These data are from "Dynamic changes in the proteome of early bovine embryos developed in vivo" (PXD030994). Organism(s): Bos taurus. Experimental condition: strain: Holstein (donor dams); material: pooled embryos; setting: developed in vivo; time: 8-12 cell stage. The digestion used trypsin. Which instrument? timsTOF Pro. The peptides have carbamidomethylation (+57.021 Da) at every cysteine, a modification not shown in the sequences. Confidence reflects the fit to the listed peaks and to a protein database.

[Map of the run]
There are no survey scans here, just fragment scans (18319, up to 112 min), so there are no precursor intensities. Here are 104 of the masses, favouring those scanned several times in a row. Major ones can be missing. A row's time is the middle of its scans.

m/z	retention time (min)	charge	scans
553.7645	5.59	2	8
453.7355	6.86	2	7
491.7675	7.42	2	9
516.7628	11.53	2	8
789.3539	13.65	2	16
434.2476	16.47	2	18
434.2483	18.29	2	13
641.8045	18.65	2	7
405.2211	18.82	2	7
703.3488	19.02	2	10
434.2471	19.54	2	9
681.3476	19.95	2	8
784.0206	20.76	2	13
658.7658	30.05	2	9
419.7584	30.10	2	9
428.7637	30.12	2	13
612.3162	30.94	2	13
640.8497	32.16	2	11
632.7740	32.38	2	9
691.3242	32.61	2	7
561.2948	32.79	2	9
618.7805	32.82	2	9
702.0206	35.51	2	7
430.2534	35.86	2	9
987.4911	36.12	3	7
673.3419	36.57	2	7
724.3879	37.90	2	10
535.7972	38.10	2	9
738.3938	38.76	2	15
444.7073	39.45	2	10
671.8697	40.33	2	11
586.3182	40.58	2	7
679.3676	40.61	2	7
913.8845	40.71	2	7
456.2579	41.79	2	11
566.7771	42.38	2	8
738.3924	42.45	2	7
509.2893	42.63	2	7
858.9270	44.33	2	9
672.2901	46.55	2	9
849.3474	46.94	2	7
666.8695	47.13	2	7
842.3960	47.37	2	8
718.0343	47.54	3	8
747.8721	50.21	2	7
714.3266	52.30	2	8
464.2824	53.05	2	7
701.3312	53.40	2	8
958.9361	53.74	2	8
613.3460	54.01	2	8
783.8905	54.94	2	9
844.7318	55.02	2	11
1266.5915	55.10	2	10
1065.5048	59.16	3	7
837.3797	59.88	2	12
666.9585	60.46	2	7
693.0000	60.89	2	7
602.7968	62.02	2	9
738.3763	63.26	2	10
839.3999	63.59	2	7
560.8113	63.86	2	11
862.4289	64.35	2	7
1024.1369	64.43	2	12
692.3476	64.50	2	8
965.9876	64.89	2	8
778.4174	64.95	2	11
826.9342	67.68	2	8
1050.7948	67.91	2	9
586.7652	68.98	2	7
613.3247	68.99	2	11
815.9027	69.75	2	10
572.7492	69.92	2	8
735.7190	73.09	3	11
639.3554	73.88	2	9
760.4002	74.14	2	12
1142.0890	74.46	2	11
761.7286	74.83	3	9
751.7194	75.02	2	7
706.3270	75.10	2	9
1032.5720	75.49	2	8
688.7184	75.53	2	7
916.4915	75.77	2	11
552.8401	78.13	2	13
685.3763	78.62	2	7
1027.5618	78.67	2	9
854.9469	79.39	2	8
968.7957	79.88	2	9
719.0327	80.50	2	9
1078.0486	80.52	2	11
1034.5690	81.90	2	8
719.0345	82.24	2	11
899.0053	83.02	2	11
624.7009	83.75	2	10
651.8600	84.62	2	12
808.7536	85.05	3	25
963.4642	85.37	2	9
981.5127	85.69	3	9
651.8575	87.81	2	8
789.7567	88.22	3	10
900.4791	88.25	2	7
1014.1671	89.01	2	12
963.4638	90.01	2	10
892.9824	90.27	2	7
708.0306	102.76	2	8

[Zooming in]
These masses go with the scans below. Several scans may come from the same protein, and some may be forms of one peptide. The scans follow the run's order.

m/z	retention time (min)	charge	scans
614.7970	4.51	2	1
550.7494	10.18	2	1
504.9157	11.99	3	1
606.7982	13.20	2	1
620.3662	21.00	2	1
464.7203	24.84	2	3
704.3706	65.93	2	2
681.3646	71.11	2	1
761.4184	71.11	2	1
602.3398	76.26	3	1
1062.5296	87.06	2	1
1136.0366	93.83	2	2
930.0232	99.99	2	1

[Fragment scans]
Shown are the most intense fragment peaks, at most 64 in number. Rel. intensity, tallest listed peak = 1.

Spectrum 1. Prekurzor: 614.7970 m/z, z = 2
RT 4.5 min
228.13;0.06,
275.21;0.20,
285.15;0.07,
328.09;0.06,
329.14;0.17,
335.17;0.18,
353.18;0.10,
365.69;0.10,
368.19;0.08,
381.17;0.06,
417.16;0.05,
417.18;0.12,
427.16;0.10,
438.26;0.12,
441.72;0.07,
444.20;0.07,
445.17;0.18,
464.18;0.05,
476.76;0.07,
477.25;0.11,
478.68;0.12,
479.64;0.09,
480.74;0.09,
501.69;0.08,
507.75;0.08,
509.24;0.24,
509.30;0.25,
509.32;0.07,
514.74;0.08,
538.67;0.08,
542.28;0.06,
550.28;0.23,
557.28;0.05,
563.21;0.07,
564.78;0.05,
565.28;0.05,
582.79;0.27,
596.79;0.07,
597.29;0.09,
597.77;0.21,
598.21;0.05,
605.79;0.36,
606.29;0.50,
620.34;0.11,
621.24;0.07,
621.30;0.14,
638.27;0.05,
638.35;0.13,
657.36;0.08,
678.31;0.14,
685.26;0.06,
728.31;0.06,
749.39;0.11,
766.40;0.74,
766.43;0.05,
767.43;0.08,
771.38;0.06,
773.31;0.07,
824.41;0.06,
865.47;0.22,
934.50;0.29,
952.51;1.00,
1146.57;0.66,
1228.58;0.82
Suggested sequence: EM(+15.99)SVQEAYKK
Assignment confidence: 99%
Other candidates: none close
Fragment ions: 275.21: y2, 438.26: y3, 509.30: y4, 638.35: y5, 766.40: y6, 865.47: y7, 952.51: y8, 476.76: y8 2+, 550.28: y9 2+, 620.34: y5-H2O, 749.39: y6-NH3, 934.50: y8-H2O, 445.17: b4-H2O, 773.31: b7-H2O, 582.79: precursor-CH4SO 2+, 605.79: precursor-H2O 2+, 606.29: precursor-NH3 2+, 1228.58: precursor, 228.13: int(VQ), 444.20: int(SVQE)

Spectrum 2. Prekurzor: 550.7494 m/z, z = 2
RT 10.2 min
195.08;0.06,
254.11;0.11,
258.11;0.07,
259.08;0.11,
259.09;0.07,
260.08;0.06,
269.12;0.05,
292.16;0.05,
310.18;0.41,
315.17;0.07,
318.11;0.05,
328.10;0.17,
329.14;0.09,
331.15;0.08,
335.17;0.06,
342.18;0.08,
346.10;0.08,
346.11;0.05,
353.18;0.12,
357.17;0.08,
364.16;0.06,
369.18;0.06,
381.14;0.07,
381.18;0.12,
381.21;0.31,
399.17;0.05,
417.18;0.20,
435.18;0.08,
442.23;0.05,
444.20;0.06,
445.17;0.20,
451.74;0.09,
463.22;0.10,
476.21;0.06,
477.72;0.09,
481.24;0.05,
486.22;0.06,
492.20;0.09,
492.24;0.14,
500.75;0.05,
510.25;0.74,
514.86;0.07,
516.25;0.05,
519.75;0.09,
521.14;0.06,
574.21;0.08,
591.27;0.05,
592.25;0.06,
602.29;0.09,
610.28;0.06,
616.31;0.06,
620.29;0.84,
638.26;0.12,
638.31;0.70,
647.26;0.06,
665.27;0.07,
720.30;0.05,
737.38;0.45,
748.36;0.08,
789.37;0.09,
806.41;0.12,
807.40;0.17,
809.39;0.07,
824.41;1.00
Relative to scan 1, this peptide measures about 128.10 Da lighter. Moved by the same mass: that scan's y4 to 381.21 (y3 here), y5 to 510.25 (y4 here), y6 to 638.31 (y5 here), y7 to 737.38 (y6 here), y8 to 824.41 (y7 here).
Suggested sequence: EM(+15.99)SVQEAYK
Assignment confidence: 99%
Other candidates: none close
Fragment ions: 310.18: y2, 381.21: y3, 510.25: y4, 638.31: y5, 737.38: y6, 824.41: y7, 486.22: y8 2+, 292.16: y2-H2O, 492.24: y4-H2O, 620.29: y5-H2O, 806.41: y7-H2O, 807.40: y7-NH3, 259.08: b2-H2O, 346.10: b3-H2O, 445.17: b4-H2O, 574.21: b5-NH3, 258.11: int(QE), 315.17: int(SVQ), 357.17: int(VQE), 444.20: int(SVQE)

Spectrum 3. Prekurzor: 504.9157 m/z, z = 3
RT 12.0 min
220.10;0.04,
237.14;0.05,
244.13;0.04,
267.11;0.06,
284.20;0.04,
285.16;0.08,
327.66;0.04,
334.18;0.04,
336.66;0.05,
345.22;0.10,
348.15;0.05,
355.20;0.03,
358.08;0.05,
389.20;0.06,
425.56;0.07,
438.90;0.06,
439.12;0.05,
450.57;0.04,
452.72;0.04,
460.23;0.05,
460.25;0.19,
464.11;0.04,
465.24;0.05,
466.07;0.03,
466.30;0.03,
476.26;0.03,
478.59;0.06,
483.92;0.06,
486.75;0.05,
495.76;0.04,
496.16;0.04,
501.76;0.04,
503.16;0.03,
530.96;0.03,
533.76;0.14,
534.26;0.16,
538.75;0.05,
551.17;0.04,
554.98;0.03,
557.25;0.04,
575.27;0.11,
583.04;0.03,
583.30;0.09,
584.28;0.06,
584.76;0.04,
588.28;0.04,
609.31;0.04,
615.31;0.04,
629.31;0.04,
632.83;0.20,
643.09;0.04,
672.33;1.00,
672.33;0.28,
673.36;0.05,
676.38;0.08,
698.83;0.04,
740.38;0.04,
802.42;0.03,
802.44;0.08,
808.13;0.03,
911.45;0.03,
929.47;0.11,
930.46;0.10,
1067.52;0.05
Suggested sequence: TM(+15.99)VVHEKPDDLGR
Assignment confidence: 99%
Other candidates: none close
Fragment ions: 345.22: y3, 460.25: y4, 575.27: y5, 672.33: y6, 336.66: y6 2+, 929.47: y8, 465.24: y8 2+, 533.76: y9 2+, 583.30: y10 2+, 389.20: y10 3+, 632.83: y11 2+, 348.15: b3, 584.28: b5, 584.76: b10 2+, 557.25: y5-H2O, 327.66: y6-H2O 2+, 911.45: y8-H2O, 355.20: int(EKP), 534.26: y9 2+ isotope

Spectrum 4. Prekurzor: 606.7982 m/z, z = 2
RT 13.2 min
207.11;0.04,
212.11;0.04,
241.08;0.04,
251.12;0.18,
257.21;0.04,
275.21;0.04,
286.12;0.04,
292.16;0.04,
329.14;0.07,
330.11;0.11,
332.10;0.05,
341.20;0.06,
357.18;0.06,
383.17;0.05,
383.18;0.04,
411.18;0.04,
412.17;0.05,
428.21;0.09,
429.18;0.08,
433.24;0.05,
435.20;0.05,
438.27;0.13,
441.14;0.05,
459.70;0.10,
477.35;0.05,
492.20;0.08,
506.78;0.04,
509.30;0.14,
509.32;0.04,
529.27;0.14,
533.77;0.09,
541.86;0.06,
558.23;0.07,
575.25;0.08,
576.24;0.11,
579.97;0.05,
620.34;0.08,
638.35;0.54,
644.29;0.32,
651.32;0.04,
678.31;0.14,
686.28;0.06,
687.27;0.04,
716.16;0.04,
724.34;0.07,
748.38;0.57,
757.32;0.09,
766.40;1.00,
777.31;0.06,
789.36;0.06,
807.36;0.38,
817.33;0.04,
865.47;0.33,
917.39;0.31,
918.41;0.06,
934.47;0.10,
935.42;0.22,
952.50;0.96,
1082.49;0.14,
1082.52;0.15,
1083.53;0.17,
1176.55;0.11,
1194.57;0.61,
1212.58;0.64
Compared with scan 1, this peptide measures about 16.00 Da lighter. The peaks in common include that scan's y2, y3, y4, y5, y6, y7 and y8.
Suggested sequence: EMSVQEAYKK
Assignment confidence: 99%
Other candidates: none close
Fragment ions: 275.21: y2, 438.27: y3, 509.30: y4, 638.35: y5, 766.40: y6, 865.47: y7, 433.24: y7 2+, 952.50: y8, 1083.53: y9, 575.25: b5, 620.34: y5-H2O, 533.77: y9-NH3 2+, 330.11: b3-H2O, 429.18: b4-H2O, 558.23: b5-NH3, 686.28: b6-H2O, 687.27: b6-NH3, 757.32: b7-H2O, 1212.58: precursor, 292.16: int(YK), 329.14: int(QEA), 357.18: int(VQE), 428.21: int(VQEA)

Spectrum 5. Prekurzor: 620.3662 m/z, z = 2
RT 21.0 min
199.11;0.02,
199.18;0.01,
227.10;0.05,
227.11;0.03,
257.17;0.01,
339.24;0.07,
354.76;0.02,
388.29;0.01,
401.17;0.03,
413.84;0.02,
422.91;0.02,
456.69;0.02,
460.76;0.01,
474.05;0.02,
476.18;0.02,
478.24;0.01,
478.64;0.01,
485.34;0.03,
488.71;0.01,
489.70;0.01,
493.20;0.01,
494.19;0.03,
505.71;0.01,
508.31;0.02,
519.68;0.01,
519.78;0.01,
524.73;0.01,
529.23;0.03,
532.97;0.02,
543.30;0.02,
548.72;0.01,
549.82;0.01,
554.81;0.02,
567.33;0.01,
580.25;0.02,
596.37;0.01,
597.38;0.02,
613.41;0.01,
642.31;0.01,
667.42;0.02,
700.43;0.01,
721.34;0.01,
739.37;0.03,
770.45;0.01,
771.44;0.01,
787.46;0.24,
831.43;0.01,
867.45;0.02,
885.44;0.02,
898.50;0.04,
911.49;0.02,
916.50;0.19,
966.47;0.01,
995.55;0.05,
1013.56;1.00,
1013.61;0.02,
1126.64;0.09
Suggested sequence: LLPESSQPLKK
Assignment confidence: 99%
Other candidates: none close
Fragment ions: 388.29: y3, 485.34: y4, 700.43: y6, 787.46: y7, 916.50: y8, 1013.56: y9, 1126.64: y10, 596.37: y5-NH3, 898.50: y8-H2O, 995.55: y9-H2O, 554.81: y10-H2O 2+, 199.18: a2, 199.11: int(PE-CO), 227.10: int(PE), 339.24: int(PLK), 401.17: int(PESS), 529.23: int(PESSQ)

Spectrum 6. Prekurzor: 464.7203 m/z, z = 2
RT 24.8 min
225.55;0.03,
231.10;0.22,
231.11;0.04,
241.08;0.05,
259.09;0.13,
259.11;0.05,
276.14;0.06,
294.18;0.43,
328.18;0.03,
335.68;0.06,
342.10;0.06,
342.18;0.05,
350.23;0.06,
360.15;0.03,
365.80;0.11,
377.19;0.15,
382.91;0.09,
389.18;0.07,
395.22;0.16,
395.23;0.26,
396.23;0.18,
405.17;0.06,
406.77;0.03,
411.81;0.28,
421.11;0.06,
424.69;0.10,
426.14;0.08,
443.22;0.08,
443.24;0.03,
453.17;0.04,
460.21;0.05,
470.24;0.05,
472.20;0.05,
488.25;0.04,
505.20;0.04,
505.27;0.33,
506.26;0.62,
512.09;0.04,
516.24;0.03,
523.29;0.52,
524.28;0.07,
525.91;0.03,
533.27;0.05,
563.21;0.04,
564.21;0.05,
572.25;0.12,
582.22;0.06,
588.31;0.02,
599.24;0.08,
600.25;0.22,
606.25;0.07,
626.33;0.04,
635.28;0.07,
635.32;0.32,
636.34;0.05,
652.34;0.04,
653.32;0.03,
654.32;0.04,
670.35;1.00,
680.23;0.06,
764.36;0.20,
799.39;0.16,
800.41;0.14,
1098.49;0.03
Suggested sequence: EEFQTFK
Assignment confidence: 99%
Other candidates: none close
Fragment ions: 294.18: y2, 395.23: y3, 523.29: y4, 670.35: y5, 335.68: y5 2+, 799.39: y6, 259.09: b2, 635.28: b5, 505.27: y4-H2O, 506.26: y4-NH3, 652.34: y5-H2O, 653.32: y5-NH3, 241.08: b2-H2O, 231.10: a2, 276.14: int(FQ), 405.17: int(EFQ)

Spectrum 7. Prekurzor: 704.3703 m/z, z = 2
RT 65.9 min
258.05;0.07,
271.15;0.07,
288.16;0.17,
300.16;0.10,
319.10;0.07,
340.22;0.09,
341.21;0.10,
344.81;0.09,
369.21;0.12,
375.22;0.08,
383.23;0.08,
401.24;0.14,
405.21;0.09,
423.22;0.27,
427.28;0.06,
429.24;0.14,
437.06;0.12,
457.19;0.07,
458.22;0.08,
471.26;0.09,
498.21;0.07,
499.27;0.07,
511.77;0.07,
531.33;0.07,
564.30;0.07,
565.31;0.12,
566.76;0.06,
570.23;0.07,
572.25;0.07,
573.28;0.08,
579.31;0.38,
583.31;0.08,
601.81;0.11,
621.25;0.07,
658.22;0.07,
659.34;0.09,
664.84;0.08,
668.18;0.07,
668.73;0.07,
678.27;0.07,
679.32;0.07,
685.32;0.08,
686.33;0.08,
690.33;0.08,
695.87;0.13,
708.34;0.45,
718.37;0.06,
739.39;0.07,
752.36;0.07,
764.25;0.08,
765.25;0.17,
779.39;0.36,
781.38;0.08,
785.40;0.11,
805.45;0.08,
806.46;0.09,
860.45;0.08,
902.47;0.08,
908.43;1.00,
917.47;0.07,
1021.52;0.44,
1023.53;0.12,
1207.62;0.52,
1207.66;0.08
Suggested sequence: TVSVLEAEGVFEK
Assignment confidence: 99%
Other candidates: none close
Fragment ions: 423.22: y3, 579.31: y5, 708.34: y6, 779.39: y7, 908.43: y8, 1021.52: y9, 1207.62: y11, 405.21: y3-H2O, 369.21: b4-H2O, 695.87: precursor-NH3 2+

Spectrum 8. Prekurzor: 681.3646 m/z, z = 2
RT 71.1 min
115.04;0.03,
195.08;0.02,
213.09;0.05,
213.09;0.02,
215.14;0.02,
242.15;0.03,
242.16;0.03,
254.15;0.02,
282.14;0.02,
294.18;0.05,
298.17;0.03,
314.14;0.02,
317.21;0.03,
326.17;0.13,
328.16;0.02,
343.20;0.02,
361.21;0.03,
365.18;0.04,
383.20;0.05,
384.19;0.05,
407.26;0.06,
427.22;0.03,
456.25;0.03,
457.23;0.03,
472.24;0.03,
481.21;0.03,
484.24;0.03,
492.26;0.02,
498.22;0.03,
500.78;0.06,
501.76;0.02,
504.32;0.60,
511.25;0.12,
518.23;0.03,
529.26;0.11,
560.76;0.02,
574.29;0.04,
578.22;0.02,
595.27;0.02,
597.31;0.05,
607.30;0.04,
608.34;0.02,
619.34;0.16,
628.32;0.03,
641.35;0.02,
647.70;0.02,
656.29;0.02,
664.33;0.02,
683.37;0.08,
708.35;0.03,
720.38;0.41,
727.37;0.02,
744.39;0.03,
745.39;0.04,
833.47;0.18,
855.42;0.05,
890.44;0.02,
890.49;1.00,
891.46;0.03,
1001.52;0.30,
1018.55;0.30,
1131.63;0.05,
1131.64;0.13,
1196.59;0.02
Suggested sequence: ETIQGITDPLFK
Assignment confidence: 99%
Other candidates: none close
Fragment ions: 294.18: y2, 407.26: y3, 504.32: y4, 619.34: y5, 720.38: y6, 833.47: y7, 890.49: y8, 1018.55: y9, 1131.64: y10, 472.24: b4, 529.26: b5, 1001.52: y9-NH3, 500.78: y9-H2O 2+, 608.34: y11-NH3 2+, 213.09: b2-H2O, 326.17: b3-H2O, 511.25: b5-H2O, 215.14: int(TI), 242.15: int(IQ), 343.20: int(TIQ), 427.22: int(ITDP)

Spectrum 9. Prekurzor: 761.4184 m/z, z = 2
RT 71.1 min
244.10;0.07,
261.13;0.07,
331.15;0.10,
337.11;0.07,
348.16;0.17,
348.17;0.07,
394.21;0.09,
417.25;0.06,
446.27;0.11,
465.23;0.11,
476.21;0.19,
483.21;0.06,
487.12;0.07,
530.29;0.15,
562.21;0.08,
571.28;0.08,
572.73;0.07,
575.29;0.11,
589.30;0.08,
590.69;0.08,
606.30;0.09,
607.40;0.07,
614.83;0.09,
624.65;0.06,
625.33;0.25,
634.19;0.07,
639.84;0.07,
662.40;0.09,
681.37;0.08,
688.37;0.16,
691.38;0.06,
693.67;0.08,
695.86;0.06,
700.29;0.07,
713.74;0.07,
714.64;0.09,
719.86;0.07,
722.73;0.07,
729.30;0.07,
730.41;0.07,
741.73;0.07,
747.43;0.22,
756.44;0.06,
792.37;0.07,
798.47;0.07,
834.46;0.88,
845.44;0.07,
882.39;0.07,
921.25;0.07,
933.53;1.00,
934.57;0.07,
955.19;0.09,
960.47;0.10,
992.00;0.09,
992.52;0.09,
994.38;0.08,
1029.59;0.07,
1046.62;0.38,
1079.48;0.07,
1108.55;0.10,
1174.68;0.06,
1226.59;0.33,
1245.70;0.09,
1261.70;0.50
Suggested sequence: LM(+15.99)SQIVSSITASLR
Assignment confidence: 99%
Other candidates: none close
Fragment ions: 446.27: y4, 747.43: y7, 834.46: y8, 933.53: y9, 1046.62: y10, 1174.68: y11, 1261.70: y12, 261.13: b2, 348.16: b3, 476.21: b4, 589.30: b5, 688.37: b6, 530.29: y5-NH3, 730.41: y7-NH3, 1029.59: y10-NH3, 695.86: y13-H2O 2+, 571.28: b5-H2O

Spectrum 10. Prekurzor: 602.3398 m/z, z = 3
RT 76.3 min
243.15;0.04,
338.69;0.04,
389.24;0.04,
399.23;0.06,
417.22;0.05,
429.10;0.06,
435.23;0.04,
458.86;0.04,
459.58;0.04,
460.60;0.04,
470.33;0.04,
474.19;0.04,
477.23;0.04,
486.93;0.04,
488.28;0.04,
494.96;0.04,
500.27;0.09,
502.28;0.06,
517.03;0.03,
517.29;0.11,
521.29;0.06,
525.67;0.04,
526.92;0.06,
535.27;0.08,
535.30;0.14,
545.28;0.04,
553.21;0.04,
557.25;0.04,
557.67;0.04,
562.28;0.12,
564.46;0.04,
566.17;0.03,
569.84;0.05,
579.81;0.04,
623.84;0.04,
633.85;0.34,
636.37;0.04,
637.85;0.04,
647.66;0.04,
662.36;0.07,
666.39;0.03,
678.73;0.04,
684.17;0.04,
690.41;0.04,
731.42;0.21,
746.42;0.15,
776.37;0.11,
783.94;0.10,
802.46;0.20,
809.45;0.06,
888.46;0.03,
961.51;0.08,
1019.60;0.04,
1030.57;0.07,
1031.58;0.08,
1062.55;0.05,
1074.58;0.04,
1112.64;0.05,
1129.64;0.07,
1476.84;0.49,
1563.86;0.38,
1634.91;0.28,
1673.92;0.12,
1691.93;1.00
Suggested sequence: LGASPLHVDLATLQELK
Assignment confidence: 99%
Other candidates: none close
Fragment ions: 389.24: y3, 517.29: y4, 731.42: y6, 802.46: y7, 1030.57: y9, 1129.64: y10, 633.85: y11 2+, 1476.84: y13, 1563.86: y14, 1634.91: y15, 1691.93: y16, 338.69: b7 2+, 502.28: b10 2+, 1074.58: b11, 500.27: y4-NH3, 809.45: y15-NH3 2+, 1673.92: y16-H2O, 435.23: int(SPLH), 1031.58: y9 isotope

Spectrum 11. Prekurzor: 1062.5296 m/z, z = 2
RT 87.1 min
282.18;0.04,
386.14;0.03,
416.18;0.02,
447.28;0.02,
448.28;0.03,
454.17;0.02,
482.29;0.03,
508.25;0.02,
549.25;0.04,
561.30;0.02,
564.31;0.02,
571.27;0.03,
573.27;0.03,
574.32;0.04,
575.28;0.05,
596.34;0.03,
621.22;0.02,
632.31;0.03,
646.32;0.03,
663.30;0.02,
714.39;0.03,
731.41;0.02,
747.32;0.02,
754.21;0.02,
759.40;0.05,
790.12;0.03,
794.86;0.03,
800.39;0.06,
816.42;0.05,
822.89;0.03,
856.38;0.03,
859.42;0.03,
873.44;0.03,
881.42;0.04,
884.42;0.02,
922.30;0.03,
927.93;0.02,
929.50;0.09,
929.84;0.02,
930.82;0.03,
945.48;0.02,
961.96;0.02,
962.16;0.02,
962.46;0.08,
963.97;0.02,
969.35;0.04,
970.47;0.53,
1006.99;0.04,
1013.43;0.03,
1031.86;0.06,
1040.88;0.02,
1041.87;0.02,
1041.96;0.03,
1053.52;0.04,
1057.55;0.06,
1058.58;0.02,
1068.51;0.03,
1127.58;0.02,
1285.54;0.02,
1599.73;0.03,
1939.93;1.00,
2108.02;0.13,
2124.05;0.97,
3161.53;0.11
Suggested sequence: IAPLSNYGLQWCFEQLGK
Assignment confidence: 99%
Other candidates: none close
Fragment ions: 574.32: y5, 881.42: y7, 1939.93: y16, 970.47: y16 2+, 282.18: b3, 482.29: b5, 596.34: b6, 759.40: b7, 816.42: b8, 929.50: b9, 1057.55: b10, 961.96: y16-NH3 2+, 731.41: a7, 1053.52: precursor-H2O 2+, 2124.05: precursor, 575.28: int(PLSNY)

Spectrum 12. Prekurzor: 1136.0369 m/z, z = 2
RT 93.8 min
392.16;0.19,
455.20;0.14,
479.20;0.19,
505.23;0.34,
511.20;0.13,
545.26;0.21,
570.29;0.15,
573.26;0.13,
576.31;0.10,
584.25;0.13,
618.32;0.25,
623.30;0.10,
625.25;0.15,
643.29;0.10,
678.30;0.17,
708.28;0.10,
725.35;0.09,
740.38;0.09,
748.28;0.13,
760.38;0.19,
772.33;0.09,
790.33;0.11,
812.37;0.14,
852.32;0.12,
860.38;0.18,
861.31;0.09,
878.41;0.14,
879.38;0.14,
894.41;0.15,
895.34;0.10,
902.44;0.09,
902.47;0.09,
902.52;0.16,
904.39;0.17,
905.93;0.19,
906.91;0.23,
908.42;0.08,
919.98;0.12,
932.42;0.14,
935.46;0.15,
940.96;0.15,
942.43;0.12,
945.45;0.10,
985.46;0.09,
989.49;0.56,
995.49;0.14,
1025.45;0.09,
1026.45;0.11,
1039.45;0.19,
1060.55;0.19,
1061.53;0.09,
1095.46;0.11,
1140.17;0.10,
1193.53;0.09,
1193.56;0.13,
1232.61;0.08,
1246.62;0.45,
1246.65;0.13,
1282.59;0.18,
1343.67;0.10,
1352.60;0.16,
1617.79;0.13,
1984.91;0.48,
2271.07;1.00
Suggested sequence: NFESLSEAFSVASAAAALSENR
Assignment confidence: 90%
Other candidates: none close
Fragment ions: 505.23: y4, 618.32: y5, 760.38: y7, 902.47: y9, 989.49: y10, 1060.55: y11, 1246.65: y13, 940.96: y19 2+, 678.30: b6, 1025.45: b9, 1282.59: b12, 573.26: b5-H2O, 790.33: b7-NH3, 860.38: b8-H2O, 1095.46: b10-NH3, 1193.56: b11-H2O, 1352.60: b13-NH3, 2271.07: precursor, 1026.45: b9 isotope

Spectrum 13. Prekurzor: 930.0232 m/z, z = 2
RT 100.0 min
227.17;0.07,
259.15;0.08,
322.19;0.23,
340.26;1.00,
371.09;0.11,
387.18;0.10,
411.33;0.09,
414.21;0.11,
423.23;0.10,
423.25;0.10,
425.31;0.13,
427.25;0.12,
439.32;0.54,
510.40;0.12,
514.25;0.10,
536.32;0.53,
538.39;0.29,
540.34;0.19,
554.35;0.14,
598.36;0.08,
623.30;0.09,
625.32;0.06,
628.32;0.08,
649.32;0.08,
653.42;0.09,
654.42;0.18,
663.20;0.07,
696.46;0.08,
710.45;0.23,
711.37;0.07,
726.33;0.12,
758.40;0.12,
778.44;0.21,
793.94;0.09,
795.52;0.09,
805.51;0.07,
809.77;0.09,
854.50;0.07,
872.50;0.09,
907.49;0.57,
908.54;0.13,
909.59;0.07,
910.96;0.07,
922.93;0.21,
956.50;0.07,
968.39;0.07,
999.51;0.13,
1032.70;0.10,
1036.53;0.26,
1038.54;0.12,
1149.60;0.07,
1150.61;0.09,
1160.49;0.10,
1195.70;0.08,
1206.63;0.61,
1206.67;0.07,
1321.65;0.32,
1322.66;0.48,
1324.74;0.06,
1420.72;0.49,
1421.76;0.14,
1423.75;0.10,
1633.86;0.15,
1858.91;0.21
Suggested sequence: LLIVVDGLEELELTFR
Assignment confidence: 99%
Other candidates: none close
Fragment ions: 322.19: y2, 423.23: y3, 536.32: y4, 778.44: y6, 907.49: y7, 1036.53: y8, 1149.60: y9, 1206.63: y10, 1321.65: y11, 1420.72: y12, 227.17: b2, 340.26: b3, 439.32: b4, 538.39: b5, 653.42: b6, 710.45: b7, 805.51: b8-H2O, 411.33: a4, 425.31: int(LIVV), 427.25: int(IVVD), 1322.66: y11 isotope

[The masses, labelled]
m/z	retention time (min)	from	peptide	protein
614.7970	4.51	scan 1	EM(+15.99)SVQEAYKK	DSP
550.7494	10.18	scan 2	EM(+15.99)SVQEAYK	DSP
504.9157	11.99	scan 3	TM(+15.99)VVHEKPDDLGR	SOD1
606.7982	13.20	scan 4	EMSVQEAYKK	DSP
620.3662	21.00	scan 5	LLPESSQPLKK	TMX1
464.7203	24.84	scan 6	EEFQTFK	NLRP5
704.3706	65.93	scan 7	TVSVLEAEGVFEK	CD109
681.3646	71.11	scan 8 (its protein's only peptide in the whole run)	ETIQGITDPLFK	SAA3 (rests on one peptide)
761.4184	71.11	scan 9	LM(+15.99)SQIVSSITASLR	TUBA1C
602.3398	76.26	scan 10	LGASPLHVDLATLQELK	ATP6AP1
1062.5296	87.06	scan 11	IAPLSNYGLQWCFEQLGK	NLRP5
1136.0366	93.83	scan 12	NFESLSEAFSVASAAAALSENR	RPN2
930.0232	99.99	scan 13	LLIVVDGLEELELTFR	NLRP5

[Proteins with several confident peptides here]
- Scans 1, 2 and 4: 2 peptides of Desmoplakin (DSP, E1BKT9). These scans cover residues 2486-2495 of its 2889 residues.
- Scans 6, 11 and 13: 3 peptides of NACHT, LRR and PYD domains-containing protein 5 (NLRP5, Q647I9). These scans cover residues 6-30 and 257-272 of its 1098 residues.